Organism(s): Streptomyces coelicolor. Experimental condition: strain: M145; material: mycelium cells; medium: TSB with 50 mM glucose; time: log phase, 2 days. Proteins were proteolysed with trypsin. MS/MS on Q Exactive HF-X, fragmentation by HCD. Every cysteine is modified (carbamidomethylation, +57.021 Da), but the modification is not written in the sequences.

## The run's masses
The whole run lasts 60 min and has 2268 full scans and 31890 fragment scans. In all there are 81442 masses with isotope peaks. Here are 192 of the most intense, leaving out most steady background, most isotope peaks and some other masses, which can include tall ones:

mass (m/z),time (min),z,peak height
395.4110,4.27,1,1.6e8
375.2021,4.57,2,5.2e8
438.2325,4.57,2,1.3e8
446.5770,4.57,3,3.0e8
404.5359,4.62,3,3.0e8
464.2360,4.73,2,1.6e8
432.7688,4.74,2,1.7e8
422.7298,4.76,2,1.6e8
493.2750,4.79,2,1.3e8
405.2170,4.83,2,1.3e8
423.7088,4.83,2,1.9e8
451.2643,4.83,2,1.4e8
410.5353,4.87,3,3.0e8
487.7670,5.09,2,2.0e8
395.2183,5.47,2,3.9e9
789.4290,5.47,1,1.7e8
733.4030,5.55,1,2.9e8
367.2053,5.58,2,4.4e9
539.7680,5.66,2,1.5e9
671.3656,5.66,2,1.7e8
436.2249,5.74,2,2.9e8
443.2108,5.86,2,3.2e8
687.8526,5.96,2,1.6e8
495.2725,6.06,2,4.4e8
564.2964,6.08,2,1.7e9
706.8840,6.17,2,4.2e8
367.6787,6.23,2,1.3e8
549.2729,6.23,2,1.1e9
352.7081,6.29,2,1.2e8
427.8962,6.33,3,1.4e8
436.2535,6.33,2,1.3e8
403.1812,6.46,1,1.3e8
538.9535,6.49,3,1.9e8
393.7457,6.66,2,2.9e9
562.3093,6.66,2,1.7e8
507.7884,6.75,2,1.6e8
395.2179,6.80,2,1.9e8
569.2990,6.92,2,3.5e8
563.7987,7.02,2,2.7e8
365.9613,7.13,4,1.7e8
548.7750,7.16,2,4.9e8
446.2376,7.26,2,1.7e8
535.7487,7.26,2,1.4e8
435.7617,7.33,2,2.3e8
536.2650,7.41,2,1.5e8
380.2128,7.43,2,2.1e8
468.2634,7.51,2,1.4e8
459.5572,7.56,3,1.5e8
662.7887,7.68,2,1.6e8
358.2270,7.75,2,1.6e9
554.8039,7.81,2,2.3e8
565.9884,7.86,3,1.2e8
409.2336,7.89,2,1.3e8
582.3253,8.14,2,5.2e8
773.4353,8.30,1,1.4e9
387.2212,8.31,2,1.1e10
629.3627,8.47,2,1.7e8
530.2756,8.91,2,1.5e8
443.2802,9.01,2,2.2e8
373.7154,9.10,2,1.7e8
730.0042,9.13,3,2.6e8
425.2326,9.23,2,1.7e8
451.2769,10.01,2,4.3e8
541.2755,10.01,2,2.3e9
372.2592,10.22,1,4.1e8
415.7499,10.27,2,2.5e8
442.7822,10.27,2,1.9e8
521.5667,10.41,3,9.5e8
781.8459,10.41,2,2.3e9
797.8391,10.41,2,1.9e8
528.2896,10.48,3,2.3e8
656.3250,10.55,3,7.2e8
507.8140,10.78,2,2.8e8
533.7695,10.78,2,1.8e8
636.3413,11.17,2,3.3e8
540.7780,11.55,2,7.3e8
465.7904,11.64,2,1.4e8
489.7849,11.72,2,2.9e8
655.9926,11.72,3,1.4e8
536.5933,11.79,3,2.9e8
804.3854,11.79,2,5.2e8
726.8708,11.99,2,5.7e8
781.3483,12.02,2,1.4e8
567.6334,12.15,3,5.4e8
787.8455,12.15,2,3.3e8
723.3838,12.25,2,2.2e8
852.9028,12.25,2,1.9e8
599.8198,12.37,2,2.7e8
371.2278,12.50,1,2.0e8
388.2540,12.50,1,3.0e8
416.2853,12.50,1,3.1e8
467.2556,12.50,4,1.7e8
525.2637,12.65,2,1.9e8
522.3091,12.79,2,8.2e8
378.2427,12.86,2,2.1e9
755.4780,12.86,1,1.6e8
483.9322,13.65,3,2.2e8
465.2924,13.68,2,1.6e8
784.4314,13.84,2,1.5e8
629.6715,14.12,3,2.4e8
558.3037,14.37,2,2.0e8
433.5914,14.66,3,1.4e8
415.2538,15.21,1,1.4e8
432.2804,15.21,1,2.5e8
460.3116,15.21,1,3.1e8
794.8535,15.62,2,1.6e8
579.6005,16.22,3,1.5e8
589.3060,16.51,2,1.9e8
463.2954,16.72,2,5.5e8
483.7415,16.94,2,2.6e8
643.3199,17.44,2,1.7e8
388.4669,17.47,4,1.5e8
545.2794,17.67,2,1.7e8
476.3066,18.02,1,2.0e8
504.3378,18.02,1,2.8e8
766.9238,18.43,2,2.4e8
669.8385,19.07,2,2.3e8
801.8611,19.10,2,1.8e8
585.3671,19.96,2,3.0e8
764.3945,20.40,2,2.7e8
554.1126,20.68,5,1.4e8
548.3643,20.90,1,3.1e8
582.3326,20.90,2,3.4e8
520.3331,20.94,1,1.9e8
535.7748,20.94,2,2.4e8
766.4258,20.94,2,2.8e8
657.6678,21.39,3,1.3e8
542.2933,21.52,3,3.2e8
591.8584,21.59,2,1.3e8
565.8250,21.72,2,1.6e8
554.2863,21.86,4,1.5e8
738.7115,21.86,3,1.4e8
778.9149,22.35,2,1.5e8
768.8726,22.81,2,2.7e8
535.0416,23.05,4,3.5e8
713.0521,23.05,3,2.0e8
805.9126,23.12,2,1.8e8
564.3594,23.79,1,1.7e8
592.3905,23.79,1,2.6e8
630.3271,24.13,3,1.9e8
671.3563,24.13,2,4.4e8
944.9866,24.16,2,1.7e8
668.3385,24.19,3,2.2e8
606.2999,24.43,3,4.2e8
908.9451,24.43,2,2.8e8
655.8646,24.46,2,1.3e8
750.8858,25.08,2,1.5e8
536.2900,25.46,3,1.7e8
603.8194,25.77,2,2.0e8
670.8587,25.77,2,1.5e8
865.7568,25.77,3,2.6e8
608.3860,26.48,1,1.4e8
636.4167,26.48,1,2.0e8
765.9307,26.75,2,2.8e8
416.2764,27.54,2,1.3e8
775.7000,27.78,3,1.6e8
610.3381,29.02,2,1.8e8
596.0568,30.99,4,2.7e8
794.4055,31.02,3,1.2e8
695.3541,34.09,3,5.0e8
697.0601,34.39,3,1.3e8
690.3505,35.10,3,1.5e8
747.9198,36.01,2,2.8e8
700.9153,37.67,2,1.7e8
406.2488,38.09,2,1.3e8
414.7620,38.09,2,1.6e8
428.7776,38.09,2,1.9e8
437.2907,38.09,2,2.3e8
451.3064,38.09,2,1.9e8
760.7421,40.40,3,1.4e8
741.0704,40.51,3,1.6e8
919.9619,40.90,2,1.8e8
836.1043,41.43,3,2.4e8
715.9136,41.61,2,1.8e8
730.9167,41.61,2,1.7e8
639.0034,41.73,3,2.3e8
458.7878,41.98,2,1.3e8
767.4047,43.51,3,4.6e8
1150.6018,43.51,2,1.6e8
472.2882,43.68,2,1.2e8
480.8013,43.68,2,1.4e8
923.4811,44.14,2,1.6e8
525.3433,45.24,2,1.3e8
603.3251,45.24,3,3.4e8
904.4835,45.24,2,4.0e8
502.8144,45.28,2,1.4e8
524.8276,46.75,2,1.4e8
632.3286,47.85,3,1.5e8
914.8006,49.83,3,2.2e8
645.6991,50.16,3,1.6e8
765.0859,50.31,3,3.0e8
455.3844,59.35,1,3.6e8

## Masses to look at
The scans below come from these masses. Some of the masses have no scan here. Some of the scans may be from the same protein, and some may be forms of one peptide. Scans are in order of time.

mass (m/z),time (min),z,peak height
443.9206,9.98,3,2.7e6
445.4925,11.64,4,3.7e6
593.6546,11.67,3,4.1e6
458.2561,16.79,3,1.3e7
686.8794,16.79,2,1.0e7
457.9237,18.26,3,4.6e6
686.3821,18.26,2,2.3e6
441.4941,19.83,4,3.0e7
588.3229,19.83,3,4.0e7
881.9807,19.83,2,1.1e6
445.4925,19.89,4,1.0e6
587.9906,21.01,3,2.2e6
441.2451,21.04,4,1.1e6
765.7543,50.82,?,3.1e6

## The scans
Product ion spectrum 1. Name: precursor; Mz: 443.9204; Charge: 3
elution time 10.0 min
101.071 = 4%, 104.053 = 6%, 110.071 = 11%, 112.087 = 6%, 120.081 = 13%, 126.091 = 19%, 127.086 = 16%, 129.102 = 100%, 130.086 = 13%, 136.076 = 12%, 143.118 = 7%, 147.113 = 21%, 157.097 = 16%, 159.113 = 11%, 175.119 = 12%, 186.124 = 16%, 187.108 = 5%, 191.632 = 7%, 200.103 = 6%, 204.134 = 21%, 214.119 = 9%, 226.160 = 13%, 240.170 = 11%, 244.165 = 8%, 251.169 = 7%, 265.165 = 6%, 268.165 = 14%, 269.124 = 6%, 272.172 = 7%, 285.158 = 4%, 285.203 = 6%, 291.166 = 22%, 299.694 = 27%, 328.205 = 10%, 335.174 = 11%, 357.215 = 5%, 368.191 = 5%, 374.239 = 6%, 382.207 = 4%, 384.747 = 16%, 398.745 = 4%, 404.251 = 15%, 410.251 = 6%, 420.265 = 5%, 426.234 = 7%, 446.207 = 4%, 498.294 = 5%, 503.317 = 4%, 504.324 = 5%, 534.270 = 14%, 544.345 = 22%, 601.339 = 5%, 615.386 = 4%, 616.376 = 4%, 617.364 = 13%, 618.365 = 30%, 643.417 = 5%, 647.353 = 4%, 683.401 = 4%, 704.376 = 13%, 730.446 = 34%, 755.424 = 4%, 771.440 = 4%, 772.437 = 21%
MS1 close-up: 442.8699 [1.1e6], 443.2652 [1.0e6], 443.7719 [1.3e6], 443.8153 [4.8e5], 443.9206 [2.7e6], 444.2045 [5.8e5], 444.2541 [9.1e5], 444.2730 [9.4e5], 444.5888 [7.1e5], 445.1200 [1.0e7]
Top hit: RKPPFGIAQMGK (secure)
Peaks accounted for: {"147.113": "y1", "204.134": "y2", "335.174": "y3", "534.270": "y5", "647.353": "y6", "704.376": "y7", "285.203": "b2", "191.632": "b3^2+", "683.401": "b6", "398.745": "b7^2+", "498.294": "b9^2+", "129.102": "y1-18", "130.086": "y1-17", "186.124": "y2-18", "187.108": "y2-17", "446.207": "y4-17", "101.071": "imm Q", "104.053": "imm M", "112.087": "imm R-17", "120.081": "imm F"}

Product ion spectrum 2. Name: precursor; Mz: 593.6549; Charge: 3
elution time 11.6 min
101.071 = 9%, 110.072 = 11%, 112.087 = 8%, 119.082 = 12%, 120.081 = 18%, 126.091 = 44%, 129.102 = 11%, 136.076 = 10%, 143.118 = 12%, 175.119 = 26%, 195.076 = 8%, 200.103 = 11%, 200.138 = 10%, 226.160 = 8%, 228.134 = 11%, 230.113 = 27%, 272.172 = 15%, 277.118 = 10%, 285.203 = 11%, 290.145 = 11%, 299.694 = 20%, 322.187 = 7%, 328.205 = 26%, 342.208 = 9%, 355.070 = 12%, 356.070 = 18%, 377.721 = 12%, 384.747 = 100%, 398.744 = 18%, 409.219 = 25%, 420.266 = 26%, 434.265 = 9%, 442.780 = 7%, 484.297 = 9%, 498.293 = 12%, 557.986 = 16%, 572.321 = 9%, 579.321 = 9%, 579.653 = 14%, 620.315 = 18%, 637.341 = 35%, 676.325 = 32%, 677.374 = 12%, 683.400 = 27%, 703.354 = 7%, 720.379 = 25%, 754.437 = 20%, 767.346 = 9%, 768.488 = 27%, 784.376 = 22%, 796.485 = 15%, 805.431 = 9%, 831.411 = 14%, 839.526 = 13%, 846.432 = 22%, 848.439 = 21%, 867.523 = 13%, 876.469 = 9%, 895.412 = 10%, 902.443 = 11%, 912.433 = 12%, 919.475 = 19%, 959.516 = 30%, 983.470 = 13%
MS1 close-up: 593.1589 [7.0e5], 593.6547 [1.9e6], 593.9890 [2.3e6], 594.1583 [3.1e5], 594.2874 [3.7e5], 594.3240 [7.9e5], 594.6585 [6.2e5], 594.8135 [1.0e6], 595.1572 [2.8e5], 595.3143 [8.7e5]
Relative to scan 1, this peptide measures about 449.20 Da heavier. Recurring here: that scan's b2, b6, b7^2+ and b9^2+. Moved by the same mass: that scan's y3 to 784.376 (y6 here), y5 to 983.470 (y8 here).
Top hit: RKPPFGIAQM(ox)GK(carb)SFR (probable)
Peaks accounted for: {"175.119": "y1", "322.187": "y2", "409.219": "y3", "637.341": "y5", "784.376": "y6", "912.433": "y7", "983.470": "y8", "285.203": "b2", "683.400": "b6", "342.208": "b6^2+", "796.485": "b7", "398.744": "b7^2+", "867.523": "b8", "434.265": "b8^2+", "498.293": "b9^2+", "620.315": "y5-17", "767.346": "y6-17", "848.439": "y7-64", "895.412": "y7-17", "919.475": "y8-64", "720.379": "b13-18^2+", "768.488": "a7", "839.526": "a8", "572.321": "precursor-64^3+", "101.071": "imm Q", "112.087": "imm R-17", "120.081": "imm F"}

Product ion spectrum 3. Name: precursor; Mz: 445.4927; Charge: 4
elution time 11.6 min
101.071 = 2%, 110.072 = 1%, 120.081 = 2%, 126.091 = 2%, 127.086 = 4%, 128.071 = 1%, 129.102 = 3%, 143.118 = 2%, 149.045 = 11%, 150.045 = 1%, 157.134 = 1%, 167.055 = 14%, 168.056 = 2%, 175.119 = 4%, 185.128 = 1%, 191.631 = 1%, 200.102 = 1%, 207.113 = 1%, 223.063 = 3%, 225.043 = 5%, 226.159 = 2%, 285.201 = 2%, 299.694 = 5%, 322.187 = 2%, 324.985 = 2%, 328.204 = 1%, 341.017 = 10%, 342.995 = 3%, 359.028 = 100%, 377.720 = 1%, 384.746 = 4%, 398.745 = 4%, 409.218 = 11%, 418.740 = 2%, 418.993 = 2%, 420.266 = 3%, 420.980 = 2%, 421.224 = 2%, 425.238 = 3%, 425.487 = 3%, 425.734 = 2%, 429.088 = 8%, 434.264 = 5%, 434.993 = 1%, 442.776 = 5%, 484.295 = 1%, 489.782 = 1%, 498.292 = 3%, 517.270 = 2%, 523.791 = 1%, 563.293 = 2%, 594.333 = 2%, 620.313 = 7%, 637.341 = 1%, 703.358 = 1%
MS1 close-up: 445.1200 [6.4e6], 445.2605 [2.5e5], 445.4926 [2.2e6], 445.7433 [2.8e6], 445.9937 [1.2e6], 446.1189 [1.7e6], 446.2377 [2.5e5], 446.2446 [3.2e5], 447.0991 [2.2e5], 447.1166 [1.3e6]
Top hit: RKPPFGIAQM(ox)GK(ac)SFR with an M+1 precursor (uncertain)
Peaks accounted for: {"175.119": "y1", "322.187": "y2", "409.218": "y3", "285.201": "b2", "191.631": "b3^2+", "398.745": "b7^2+", "434.264": "b8^2+", "498.292": "b9^2+", "489.782": "b9-17^2+", "563.293": "b10-17^2+", "101.071": "imm Q", "120.081": "imm F", "126.091": "imm K(ac)-17", "143.118": "imm K(ac)"}

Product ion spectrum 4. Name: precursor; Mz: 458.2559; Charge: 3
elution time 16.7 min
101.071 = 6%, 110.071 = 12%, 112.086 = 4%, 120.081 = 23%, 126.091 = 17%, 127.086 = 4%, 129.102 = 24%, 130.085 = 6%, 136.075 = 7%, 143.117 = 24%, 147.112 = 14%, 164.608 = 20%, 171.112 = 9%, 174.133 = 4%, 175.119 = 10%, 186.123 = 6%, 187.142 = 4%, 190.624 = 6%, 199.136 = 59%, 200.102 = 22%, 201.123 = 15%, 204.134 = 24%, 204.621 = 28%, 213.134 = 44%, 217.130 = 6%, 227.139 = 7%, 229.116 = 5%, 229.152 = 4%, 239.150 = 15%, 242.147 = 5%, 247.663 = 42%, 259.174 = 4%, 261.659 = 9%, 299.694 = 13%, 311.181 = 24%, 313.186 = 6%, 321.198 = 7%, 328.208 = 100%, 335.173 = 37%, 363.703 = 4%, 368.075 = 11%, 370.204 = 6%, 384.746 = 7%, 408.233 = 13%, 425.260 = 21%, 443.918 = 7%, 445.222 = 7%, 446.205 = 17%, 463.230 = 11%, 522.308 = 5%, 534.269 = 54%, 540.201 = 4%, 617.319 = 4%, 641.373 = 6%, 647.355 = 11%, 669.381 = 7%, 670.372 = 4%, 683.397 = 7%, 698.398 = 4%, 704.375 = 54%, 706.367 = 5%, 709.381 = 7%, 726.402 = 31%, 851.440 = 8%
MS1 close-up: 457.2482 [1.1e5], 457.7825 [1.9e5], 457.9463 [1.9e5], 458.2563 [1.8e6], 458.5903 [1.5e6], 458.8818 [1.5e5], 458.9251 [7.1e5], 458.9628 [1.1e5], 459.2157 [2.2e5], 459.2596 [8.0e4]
Against scan 1, the neutral mass is about 43.01 Da heavier. The peaks in common include that scan's y1, y2, y3, y5, y6 and y7. Shifted by that mass, divided by the ion's charge: that scan's b2 to 328.208, b3^2+ to 213.134, b6 to 726.402.
Top hit: RK(carb)PPFGIAQMGK (favoured) or (carb)-RKPPFGIAQMGK (outside chance)
Peaks accounted for (top candidate): {"147.112": "y1", "204.134": "y2", "335.173": "y3", "463.230": "y4", "534.269": "y5", "647.355": "y6", "704.375": "y7", "851.440": "y8", "328.208": "b2", "164.608": "b2^2+", "425.260": "b3", "213.134": "b3^2+", "522.308": "b4", "261.659": "b4^2+", "669.381": "b5", "726.402": "b6", "363.703": "b6^2+", "129.102": "y1-18", "130.085": "y1-17", "186.123": "y2-18", "445.222": "y4-18", "446.205": "y4-17", "311.181": "b2-17", "408.233": "b3-17", "204.621": "b3-17^2+", "709.381": "b6-17", "143.117": "internal GI-28", "171.112": "internal GI", "200.102": "internal AQ", "242.147": "internal GIA", "313.186": "internal IAQ", "370.204": "internal GIAQ", "101.071": "imm Q", "112.086": "imm R-17", "120.081": "imm F"}

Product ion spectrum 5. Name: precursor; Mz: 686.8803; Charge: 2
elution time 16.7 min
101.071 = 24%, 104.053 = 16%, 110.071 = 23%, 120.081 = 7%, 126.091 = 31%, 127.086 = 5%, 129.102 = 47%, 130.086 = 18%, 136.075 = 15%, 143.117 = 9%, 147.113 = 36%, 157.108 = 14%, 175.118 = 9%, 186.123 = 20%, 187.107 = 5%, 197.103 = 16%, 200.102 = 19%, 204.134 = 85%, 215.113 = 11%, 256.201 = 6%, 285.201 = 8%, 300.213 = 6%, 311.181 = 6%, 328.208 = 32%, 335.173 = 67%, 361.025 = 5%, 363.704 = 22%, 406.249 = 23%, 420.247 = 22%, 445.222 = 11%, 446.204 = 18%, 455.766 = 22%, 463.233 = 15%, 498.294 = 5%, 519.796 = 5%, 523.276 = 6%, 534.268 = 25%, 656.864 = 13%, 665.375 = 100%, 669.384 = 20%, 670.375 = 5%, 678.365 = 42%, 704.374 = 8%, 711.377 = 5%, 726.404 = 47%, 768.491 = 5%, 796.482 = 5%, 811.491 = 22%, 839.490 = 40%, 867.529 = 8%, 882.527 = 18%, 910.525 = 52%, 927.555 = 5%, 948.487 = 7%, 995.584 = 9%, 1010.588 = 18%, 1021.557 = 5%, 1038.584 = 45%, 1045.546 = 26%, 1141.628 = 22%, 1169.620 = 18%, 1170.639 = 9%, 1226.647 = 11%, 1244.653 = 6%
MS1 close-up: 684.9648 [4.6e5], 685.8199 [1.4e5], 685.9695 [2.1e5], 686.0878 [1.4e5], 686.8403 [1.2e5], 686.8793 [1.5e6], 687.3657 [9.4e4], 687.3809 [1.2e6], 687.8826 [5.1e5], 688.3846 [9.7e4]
Against scan 1, the neutral mass is about 43.01 Da heavier. Shared peaks include that scan's y1, y2, y3, y5 and y7. Shifted by that mass, divided by the ion's charge: scan 1's b2 to 328.208, b6 to 726.404, b7^2+ to 420.247, b9^2+ to 519.796.
Top hit: RK(carb)PPFGIAQMGK (probable)
Peaks accounted for: {"147.113": "y1", "204.134": "y2", "335.173": "y3", "463.233": "y4", "534.268": "y5", "704.374": "y7", "948.487": "y9", "1045.546": "y10", "523.276": "y10^2+", "328.208": "b2", "669.384": "b5", "726.404": "b6", "363.704": "b6^2+", "839.490": "b7", "420.247": "b7^2+", "910.525": "b8", "455.766": "b8^2+", "1038.584": "b9", "519.796": "b9^2+", "1169.620": "b10", "1226.647": "b11", "129.102": "y1-18", "130.086": "y1-17", "186.123": "y2-18", "187.107": "y2-17", "445.222": "y4-18", "446.204": "y4-17", "311.181": "b2-17", "1021.557": "b9-17", "300.213": "a2", "811.491": "a7", "882.527": "a8", "1010.588": "a9", "1141.628": "a10", "678.365": "precursor-17^2+", "200.102": "internal AQ", "101.071": "imm Q", "104.053": "imm M", "120.081": "imm F"}

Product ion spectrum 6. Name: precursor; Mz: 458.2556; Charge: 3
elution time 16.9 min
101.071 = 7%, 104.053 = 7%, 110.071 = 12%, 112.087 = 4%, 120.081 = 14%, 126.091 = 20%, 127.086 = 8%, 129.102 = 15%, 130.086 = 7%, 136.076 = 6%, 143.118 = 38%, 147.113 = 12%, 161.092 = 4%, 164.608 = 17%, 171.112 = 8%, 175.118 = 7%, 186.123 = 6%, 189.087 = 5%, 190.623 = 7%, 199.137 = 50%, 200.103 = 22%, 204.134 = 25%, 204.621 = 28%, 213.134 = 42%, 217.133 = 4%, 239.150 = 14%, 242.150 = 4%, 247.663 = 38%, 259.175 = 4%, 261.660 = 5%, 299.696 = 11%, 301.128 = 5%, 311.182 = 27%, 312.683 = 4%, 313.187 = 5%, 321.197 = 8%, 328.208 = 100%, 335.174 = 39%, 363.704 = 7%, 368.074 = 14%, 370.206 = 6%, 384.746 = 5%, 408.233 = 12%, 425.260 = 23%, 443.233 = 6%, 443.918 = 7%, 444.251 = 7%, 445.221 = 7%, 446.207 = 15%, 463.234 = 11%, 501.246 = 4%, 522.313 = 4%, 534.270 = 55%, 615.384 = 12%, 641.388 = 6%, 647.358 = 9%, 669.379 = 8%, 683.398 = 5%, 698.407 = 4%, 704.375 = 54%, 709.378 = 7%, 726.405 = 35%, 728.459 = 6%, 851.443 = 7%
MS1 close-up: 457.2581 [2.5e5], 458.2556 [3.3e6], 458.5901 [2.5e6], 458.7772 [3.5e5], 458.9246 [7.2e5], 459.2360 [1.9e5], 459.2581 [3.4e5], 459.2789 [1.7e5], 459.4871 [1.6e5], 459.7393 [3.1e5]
Same neutral mass as scan 5, in a different charge state and at about the same time. Recurring here: that scan's b6, b6^2+, y1, y2, y3, y4, y5 and y7.
Top hit: RK(carb)PPFGIAQMGK (favoured) or (carb)-RKPPFGIAQMGK (outside chance)
Peaks accounted for (top candidate): {"147.113": "y1", "204.134": "y2", "335.174": "y3", "463.234": "y4", "534.270": "y5", "647.358": "y6", "704.375": "y7", "851.443": "y8", "328.208": "b2", "164.608": "b2^2+", "425.260": "b3", "213.134": "b3^2+", "522.313": "b4", "261.660": "b4^2+", "669.379": "b5", "726.405": "b6", "363.704": "b6^2+", "129.102": "y1-18", "130.086": "y1-17", "186.123": "y2-18", "445.221": "y4-18", "446.207": "y4-17", "311.182": "b2-17", "408.233": "b3-17", "204.621": "b3-17^2+", "709.378": "b6-17", "641.388": "a5", "698.407": "a6", "143.118": "internal GI-28", "171.112": "internal GI", "200.103": "internal AQ", "242.150": "internal GIA", "313.187": "internal IAQ", "370.206": "internal GIAQ", "101.071": "imm Q", "104.053": "imm M", "112.087": "imm R-17", "120.081": "imm F"}

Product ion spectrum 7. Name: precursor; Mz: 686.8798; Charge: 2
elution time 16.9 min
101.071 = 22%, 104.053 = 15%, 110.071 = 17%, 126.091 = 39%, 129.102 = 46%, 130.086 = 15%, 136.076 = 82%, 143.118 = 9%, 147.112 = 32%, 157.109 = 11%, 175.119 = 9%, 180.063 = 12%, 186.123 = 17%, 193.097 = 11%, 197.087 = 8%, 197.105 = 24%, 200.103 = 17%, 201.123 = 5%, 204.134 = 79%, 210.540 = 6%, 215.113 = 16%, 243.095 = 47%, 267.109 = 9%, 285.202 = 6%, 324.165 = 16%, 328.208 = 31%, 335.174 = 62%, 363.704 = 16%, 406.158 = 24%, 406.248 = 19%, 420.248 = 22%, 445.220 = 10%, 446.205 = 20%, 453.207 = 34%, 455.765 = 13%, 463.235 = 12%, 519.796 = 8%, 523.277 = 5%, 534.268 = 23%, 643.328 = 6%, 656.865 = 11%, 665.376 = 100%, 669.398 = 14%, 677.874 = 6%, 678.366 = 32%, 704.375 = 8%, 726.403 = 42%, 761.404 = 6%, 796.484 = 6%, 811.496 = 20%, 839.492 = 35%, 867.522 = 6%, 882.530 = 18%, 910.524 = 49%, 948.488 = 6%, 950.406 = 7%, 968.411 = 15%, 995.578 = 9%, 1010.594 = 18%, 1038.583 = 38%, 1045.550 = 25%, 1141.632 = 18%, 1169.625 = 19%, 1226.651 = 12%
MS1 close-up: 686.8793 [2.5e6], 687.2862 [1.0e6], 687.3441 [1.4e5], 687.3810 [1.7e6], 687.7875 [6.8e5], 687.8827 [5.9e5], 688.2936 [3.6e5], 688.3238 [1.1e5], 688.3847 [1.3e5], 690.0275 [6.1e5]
Same precursor as scan 5 and at about the same time. Shared peaks include scan 5's y2, y3, y4, y5, y7, y9, y10 and y10^2+.
Top hit: RK(carb)PPFGIAQMGK (probable)
Peaks accounted for: {"147.112": "y1", "204.134": "y2", "335.174": "y3", "463.235": "y4", "534.268": "y5", "704.375": "y7", "948.488": "y9", "1045.550": "y10", "523.277": "y10^2+", "328.208": "b2", "726.403": "b6", "363.704": "b6^2+", "839.492": "b7", "420.248": "b7^2+", "910.524": "b8", "455.765": "b8^2+", "1038.583": "b9", "519.796": "b9^2+", "1169.625": "b10", "1226.651": "b11", "129.102": "y1-18", "130.086": "y1-17", "186.123": "y2-18", "445.220": "y4-18", "446.205": "y4-17", "811.496": "a7", "882.530": "a8", "1010.594": "a9", "1141.632": "a10", "677.874": "precursor-18^2+", "678.366": "precursor-17^2+", "200.103": "internal AQ", "101.071": "imm Q", "104.053": "imm M"}

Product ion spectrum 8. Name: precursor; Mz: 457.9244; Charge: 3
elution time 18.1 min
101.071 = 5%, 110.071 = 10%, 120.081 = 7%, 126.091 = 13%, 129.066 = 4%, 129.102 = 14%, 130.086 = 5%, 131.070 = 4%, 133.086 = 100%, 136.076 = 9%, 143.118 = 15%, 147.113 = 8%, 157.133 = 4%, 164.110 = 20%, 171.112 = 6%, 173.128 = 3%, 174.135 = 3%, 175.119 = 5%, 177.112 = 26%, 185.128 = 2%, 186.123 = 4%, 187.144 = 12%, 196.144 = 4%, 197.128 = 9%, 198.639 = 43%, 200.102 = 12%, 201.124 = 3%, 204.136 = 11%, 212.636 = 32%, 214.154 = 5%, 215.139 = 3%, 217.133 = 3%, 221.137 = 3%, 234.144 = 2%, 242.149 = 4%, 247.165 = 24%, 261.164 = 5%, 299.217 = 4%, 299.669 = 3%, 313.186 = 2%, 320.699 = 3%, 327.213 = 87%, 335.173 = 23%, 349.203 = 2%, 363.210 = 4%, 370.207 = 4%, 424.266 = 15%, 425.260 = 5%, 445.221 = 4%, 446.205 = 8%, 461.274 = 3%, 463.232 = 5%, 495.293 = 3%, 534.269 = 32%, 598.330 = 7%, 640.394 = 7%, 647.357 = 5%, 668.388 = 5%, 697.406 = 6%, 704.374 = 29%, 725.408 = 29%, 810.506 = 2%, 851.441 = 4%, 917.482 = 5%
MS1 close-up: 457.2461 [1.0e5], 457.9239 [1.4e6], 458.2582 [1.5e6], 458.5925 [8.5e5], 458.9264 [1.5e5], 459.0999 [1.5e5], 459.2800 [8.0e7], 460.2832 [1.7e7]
Compared with scan 1, the neutral mass is about 42.01 Da heavier. The peaks in common include that scan's y1, y2, y3, y5, y6 and y7. Moved by the same mass, divided by the ion's charge: that scan's b2 to 327.213, b3^2+ to 212.636, b6 to 725.408.
Top hit: RK(ac)PPFGIAQMGK (secure)
Peaks accounted for: {"147.113": "y1", "204.136": "y2", "335.173": "y3", "463.232": "y4", "534.269": "y5", "647.357": "y6", "704.374": "y7", "851.441": "y8", "327.213": "b2", "164.110": "b2^2+", "424.266": "b3", "212.636": "b3^2+", "261.164": "b4^2+", "668.388": "b5", "725.408": "b6", "363.210": "b6^2+", "129.102": "y1-18", "130.086": "y1-17", "186.123": "y2-18", "445.221": "y4-18", "446.205": "y4-17", "299.217": "a2", "640.394": "a5", "157.133": "internal IA-28", "171.112": "internal GI", "185.128": "internal IA", "200.102": "internal AQ", "242.149": "internal GIA", "313.186": "internal IAQ", "370.207": "internal GIAQ", "101.071": "imm Q", "120.081": "imm F", "126.091": "imm K(ac)-17", "143.118": "imm K(ac)"}

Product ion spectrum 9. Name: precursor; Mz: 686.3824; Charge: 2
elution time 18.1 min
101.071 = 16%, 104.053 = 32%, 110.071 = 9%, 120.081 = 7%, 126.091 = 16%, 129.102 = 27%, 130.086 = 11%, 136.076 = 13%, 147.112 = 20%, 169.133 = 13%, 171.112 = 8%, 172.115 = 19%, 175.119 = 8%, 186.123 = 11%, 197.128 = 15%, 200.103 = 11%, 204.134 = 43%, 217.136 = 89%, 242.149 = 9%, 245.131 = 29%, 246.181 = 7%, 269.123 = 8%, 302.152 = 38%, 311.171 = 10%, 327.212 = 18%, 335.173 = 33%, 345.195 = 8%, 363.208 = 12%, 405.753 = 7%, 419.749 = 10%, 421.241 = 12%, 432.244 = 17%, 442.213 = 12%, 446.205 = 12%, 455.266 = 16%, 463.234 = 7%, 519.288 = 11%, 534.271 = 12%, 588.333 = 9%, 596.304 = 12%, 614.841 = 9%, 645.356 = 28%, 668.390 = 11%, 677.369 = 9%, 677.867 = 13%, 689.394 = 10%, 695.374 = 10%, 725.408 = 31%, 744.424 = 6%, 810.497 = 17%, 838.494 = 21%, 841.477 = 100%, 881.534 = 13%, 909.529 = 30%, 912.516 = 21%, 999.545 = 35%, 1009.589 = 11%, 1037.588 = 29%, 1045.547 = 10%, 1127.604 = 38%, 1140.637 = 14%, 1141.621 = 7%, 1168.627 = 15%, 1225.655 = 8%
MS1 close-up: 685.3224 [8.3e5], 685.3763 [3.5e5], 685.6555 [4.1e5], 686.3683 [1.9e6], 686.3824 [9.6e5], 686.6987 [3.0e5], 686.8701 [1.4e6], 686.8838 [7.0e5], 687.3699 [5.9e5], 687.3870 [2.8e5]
The same neutral mass as scan 8, at another charge and at about the same time. Recurring here: scan 8's b5, b6, b6^2+, y1, y2, y3, y4 and y5.
Top hit: RK(ac)PPFGIAQMGK (secure)
Peaks accounted for: {"147.112": "y1", "204.134": "y2", "335.173": "y3", "463.234": "y4", "534.271": "y5", "1045.547": "y10", "327.212": "b2", "668.390": "b5", "725.408": "b6", "363.208": "b6^2+", "838.494": "b7", "419.749": "b7^2+", "909.529": "b8", "455.266": "b8^2+", "1037.588": "b9", "1168.627": "b10", "1225.655": "b11", "129.102": "y1-18", "130.086": "y1-17", "186.123": "y2-18", "446.205": "y4-17", "810.497": "a7", "881.534": "a8", "1009.589": "a9", "1140.637": "a10", "677.369": "precursor-18^2+", "677.867": "precursor-17^2+", "242.149": "internal GIA", "101.071": "imm Q", "104.053": "imm M", "120.081": "imm F", "126.091": "imm K(ac)-17"}

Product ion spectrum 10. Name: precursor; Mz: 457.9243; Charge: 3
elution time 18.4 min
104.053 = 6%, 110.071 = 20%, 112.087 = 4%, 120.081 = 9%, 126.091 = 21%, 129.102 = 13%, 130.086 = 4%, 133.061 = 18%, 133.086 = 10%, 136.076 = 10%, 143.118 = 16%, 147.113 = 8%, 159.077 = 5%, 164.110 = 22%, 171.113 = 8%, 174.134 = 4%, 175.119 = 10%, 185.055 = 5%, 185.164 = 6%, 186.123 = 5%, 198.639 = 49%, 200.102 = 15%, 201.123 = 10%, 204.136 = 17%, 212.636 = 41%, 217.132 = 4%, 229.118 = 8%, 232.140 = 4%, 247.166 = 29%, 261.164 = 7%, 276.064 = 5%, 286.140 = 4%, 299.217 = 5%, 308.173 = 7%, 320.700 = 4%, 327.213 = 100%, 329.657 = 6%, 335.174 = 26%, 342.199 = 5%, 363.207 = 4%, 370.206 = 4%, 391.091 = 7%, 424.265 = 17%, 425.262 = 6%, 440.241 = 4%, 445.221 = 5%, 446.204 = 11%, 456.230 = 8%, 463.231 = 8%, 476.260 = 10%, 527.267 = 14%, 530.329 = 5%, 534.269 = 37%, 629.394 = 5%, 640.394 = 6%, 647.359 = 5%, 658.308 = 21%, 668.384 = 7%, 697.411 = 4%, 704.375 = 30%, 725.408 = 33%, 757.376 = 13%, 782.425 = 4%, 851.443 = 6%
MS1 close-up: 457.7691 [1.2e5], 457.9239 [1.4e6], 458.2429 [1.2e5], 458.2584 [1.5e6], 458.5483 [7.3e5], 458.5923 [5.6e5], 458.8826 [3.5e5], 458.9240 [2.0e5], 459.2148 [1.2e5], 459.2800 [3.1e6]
Same precursor as scan 8 and at about the same time. Shared peaks include that scan's y1, y2, y3, y4, y5, y6, y7 and y8.
Top hit: RK(ac)PPFGIAQMGK (secure)
Peaks accounted for: {"147.113": "y1", "204.136": "y2", "335.174": "y3", "463.231": "y4", "534.269": "y5", "647.359": "y6", "704.375": "y7", "851.443": "y8", "327.213": "b2", "164.110": "b2^2+", "424.265": "b3", "212.636": "b3^2+", "261.164": "b4^2+", "668.384": "b5", "725.408": "b6", "363.207": "b6^2+", "129.102": "y1-18", "130.086": "y1-17", "186.123": "y2-18", "445.221": "y4-18", "446.204": "y4-17", "299.217": "a2", "640.394": "a5", "697.411": "a6", "171.113": "internal GI", "200.102": "internal AQ", "370.206": "internal GIAQ", "104.053": "imm M", "112.087": "imm R-17", "120.081": "imm F", "126.091": "imm K(ac)-17", "143.118": "imm K(ac)"}

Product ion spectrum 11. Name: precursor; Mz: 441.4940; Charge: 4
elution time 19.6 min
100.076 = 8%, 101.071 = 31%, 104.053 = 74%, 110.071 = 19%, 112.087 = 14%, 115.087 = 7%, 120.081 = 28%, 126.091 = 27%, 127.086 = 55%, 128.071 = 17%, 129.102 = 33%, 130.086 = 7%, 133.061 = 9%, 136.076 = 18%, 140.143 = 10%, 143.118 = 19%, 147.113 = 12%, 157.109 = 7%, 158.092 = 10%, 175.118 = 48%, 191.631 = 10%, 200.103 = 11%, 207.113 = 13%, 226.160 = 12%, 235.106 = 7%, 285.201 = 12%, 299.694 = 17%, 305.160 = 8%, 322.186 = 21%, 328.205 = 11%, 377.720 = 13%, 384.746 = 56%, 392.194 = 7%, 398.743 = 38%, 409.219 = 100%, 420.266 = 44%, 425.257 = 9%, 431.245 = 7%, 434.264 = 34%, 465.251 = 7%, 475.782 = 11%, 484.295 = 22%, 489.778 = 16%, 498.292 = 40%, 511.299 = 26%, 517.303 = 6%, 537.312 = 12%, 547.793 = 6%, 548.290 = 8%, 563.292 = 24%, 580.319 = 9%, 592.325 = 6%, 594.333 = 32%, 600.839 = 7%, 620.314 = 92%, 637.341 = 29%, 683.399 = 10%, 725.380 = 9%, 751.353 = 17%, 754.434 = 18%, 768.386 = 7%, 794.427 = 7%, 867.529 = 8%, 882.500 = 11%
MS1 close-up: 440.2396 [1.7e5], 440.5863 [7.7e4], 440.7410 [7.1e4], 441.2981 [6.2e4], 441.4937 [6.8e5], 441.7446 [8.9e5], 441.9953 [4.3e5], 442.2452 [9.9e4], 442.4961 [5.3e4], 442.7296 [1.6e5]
Against scan 2, the neutral mass is about 16.00 Da lighter. The peaks in common include that scan's b6, b7^2+, b8^2+, b9^2+, y1, y2, y3 and y5. Moved by the same mass: scan 2's y6 to 768.386.
Top hit: RKPPFGIAQMGK(carb)SFR (probable)
Peaks accounted for: {"175.118": "y1", "322.186": "y2", "409.219": "y3", "580.319": "y4", "637.341": "y5", "768.386": "y6", "285.201": "b2", "191.631": "b3^2+", "683.399": "b6", "398.743": "b7^2+", "434.264": "b8^2+", "498.292": "b9^2+", "592.325": "b11^2+", "157.109": "y1-18", "158.092": "y1-17", "305.160": "y2-17", "392.194": "y3-17", "563.292": "y4-17", "620.314": "y5-17", "751.353": "y6-17", "425.257": "b8-18^2+", "489.778": "b9-17^2+", "200.103": "internal AQ", "207.113": "internal SF-28", "235.106": "internal SF", "101.071": "imm Q", "104.053": "imm M", "112.087": "imm R-17", "120.081": "imm F"}

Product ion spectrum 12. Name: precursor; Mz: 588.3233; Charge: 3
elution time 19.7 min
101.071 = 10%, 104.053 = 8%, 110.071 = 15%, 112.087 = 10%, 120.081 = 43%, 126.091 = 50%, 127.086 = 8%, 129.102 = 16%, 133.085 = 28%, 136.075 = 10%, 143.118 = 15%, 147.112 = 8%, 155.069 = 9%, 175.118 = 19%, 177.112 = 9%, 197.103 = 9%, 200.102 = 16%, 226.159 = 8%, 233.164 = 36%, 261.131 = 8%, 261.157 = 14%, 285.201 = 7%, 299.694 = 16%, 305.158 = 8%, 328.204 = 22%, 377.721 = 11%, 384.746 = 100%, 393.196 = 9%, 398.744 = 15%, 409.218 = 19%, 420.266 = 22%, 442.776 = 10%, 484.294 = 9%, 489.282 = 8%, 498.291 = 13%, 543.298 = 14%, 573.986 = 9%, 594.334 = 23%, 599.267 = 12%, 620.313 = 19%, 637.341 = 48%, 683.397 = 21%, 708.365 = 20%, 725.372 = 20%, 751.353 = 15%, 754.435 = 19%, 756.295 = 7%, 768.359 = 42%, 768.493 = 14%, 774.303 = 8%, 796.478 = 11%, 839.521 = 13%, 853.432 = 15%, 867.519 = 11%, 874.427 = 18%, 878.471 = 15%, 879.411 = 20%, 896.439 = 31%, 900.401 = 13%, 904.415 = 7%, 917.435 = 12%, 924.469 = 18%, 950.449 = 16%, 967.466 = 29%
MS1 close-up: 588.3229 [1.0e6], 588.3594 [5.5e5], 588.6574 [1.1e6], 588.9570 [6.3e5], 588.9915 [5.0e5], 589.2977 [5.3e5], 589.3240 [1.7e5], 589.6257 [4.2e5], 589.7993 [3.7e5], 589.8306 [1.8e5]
The same neutral mass as scan 11, at another charge and at about the same time. Shared peaks include that scan's b2, b6, b7^2+, b9^2+, y1, y3 and y5.
Top hit: RKPPFGIAQMGK(carb)SFR (probable)
Peaks accounted for: {"175.118": "y1", "409.218": "y3", "637.341": "y5", "896.439": "y7", "967.466": "y8", "285.201": "b2", "683.397": "b6", "796.478": "b7", "398.744": "b7^2+", "867.519": "b8", "498.291": "b9^2+", "305.158": "y2-17", "620.313": "y5-17", "751.353": "y6-17", "879.411": "y7-17", "950.449": "y8-17", "489.282": "b9-18^2+", "839.521": "a8", "101.071": "imm Q", "104.053": "imm M", "112.087": "imm R-17", "120.081": "imm F"}

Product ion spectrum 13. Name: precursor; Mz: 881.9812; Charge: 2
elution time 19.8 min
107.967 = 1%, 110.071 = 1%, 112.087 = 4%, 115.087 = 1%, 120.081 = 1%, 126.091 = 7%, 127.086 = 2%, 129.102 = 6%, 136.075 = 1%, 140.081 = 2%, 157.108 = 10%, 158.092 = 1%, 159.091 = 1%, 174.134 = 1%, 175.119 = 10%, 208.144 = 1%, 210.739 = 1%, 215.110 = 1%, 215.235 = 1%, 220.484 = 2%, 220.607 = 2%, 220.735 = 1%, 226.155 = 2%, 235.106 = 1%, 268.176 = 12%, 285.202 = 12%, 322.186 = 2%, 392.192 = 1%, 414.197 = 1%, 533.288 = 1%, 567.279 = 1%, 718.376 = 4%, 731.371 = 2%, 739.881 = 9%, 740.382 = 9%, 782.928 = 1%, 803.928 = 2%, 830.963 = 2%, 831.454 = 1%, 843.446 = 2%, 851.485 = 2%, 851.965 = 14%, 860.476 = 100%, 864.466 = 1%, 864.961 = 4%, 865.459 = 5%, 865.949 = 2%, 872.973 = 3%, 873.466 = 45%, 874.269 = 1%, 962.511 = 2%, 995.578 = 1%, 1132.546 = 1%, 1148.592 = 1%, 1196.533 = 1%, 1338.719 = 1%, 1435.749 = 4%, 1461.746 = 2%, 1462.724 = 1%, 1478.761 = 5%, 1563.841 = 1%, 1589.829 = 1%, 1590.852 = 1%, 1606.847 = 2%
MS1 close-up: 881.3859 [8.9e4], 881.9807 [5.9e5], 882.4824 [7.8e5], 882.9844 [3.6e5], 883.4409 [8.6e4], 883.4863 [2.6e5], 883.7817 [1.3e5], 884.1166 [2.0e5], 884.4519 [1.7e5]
Top hit: RKPPFGIAQMGK(carb)SFR (uncertain)
Peaks accounted for: {"175.119": "y1", "322.186": "y2", "1478.761": "y13", "739.881": "y13^2+", "1606.847": "y14", "803.928": "y14^2+", "285.202": "b2", "995.578": "b9", "157.108": "y1-18", "158.092": "y1-17", "392.192": "y3-17", "731.371": "y13-17^2+", "1589.829": "y14-17", "268.176": "b2-17", "872.973": "precursor-18^2+", "873.466": "precursor-17^2+", "112.087": "imm R-17", "120.081": "imm F", "740.382": "y13^2+ M+1"}

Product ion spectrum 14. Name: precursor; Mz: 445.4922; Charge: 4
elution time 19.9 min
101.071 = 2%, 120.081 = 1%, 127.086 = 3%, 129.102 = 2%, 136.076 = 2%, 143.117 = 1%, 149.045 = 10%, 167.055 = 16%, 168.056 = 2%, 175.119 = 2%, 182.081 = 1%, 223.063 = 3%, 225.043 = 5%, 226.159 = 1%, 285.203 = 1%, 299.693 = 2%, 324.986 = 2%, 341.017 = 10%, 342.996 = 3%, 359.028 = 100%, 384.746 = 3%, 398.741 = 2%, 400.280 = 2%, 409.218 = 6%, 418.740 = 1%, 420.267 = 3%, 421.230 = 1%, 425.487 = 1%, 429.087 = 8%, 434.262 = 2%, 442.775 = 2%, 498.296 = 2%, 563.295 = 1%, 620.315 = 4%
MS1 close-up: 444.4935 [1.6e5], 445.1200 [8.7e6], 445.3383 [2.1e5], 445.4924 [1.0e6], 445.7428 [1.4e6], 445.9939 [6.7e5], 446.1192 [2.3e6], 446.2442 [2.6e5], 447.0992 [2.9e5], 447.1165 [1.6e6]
Top hit: RKPPFGIAQM(ox)GK(ac)SFR with an M+1 precursor (outside chance)
Peaks accounted for: {"175.119": "y1", "409.218": "y3", "285.203": "b2", "398.741": "b7^2+", "434.262": "b8^2+", "498.296": "b9^2+", "563.295": "b10-17^2+", "101.071": "imm Q", "120.081": "imm F", "143.117": "imm K(ac)"}

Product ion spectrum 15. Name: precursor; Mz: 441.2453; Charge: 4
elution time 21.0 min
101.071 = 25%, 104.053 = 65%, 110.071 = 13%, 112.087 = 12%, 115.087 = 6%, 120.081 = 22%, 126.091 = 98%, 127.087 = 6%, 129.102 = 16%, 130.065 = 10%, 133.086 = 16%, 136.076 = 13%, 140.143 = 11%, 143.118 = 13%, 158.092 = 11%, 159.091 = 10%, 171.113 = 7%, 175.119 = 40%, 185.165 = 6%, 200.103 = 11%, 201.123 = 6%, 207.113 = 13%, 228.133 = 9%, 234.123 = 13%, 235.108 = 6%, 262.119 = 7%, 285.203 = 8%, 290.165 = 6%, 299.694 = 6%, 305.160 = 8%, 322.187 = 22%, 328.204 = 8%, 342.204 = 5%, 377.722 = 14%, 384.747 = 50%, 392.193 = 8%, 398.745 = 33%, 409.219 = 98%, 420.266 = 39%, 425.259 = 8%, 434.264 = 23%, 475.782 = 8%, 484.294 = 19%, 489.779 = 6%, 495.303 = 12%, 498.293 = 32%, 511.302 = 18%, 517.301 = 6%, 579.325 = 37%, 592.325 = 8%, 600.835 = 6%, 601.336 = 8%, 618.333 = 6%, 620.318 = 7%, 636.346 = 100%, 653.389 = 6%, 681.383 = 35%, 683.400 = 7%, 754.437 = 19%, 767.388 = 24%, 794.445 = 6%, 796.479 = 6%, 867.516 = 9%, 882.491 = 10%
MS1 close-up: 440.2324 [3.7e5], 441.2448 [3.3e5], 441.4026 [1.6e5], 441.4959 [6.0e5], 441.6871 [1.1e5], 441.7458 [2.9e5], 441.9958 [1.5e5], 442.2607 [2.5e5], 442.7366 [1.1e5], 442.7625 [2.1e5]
Compared with scan 11, this peptide measures about 0.99 Da lighter. The peaks in common include scan 11's b6, b7^2+, b8^2+, b9^2+, b11^2+, y1, y2 and y3. Moved by the same mass: scan 11's y4 to 579.325, y5 to 636.346, y6 to 767.388.
Top hit: RKPPFGIAQMGK(ac)SFR (secure)
Peaks accounted for: {"175.119": "y1", "322.187": "y2", "409.219": "y3", "579.325": "y4", "290.165": "y4^2+", "636.346": "y5", "767.388": "y6", "285.203": "b2", "683.400": "b6", "342.204": "b6^2+", "796.479": "b7", "398.745": "b7^2+", "867.516": "b8", "434.264": "b8^2+", "498.293": "b9^2+", "592.325": "b11^2+", "158.092": "y1-17", "305.160": "y2-17", "392.193": "y3-17", "618.333": "y5-18", "425.259": "b8-18^2+", "489.779": "b9-17^2+", "171.113": "internal GI", "200.103": "internal AQ", "207.113": "internal SF-28", "228.133": "internal GK(ac)", "235.108": "internal SF", "101.071": "imm Q", "104.053": "imm M", "112.087": "imm R-17", "120.081": "imm F", "126.091": "imm K(ac)-17", "143.118": "imm K(ac)"}

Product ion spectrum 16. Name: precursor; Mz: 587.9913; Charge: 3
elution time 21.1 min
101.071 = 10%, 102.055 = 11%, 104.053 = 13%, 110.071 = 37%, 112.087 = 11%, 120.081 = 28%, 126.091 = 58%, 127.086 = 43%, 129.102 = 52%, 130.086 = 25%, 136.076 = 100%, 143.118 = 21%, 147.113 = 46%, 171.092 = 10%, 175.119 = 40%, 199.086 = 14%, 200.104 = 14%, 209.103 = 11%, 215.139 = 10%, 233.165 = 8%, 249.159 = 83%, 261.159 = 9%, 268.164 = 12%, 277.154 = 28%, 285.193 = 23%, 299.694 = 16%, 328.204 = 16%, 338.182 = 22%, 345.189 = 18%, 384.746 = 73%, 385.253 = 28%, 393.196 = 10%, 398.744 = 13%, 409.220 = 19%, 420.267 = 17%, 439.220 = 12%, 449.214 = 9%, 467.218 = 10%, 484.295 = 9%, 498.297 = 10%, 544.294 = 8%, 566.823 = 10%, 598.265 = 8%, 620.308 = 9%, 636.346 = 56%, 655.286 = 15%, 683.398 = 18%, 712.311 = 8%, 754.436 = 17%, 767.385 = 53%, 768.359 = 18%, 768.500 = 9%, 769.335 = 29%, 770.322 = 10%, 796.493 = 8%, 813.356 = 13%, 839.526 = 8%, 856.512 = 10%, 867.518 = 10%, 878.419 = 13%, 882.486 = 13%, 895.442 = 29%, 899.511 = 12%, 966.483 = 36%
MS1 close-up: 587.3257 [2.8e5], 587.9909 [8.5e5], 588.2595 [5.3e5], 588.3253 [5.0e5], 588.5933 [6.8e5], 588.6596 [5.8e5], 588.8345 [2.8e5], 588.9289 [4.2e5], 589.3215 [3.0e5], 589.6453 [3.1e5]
The same neutral mass as scan 15, in a different charge state and at about the same time. The peaks in common include that scan's b6, b7^2+, b8, b9^2+, y1, y3, y5 and y6.
Top hit: RKPPFGIAQMGK(ac)SFR (secure)
Peaks accounted for: {"175.119": "y1", "409.220": "y3", "636.346": "y5", "767.385": "y6", "895.442": "y7", "966.483": "y8", "683.398": "b6", "398.744": "b7^2+", "867.518": "b8", "498.297": "b9^2+", "878.419": "y7-17", "439.220": "y7-18^2+", "839.526": "a8", "101.071": "imm Q", "104.053": "imm M", "112.087": "imm R-17", "120.081": "imm F", "126.091": "imm K(ac)-17", "143.118": "imm K(ac)"}

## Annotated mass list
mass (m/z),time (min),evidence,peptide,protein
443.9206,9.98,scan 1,RKPPFGIAQMGK,glyQS
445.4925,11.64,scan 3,RKPPFGIAQM(ox)GK(ac)SFR with an M+1 precursor (uncertain),"glyQS, if the peptide is right"
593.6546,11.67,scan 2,RKPPFGIAQM(ox)GK(carb)SFR,glyQS
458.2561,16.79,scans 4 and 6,RK(carb)PPFGIAQMGK (site uncertain),glyQS
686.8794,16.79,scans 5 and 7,RK(carb)PPFGIAQMGK,glyQS
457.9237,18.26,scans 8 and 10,RK(ac)PPFGIAQMGK,glyQS
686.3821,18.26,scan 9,RK(ac)PPFGIAQMGK,glyQS
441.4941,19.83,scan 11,RKPPFGIAQMGK(carb)SFR,glyQS
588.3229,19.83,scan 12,RKPPFGIAQMGK(carb)SFR,glyQS
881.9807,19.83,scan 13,RKPPFGIAQMGK(carb)SFR (only a guess),"glyQS, if the peptide is right"
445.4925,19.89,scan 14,RKPPFGIAQM(ox)GK(ac)SFR with an M+1 precursor (only a guess),"glyQS, if the peptide is right"
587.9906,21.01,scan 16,RKPPFGIAQMGK(ac)SFR,glyQS
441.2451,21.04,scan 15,RKPPFGIAQMGK(ac)SFR,glyQS
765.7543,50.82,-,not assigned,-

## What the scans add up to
- Scans 1, 2, 4, 5, 6, 7, 8, 9, 10, 11, 12, 15 and 16: 2 peptides of Glycine--tRNA ligase (glyQS, Q9L2H9). These scans cover residues 180-194 of its 460 residues. Scans 3, 13 and 14 may belong here too.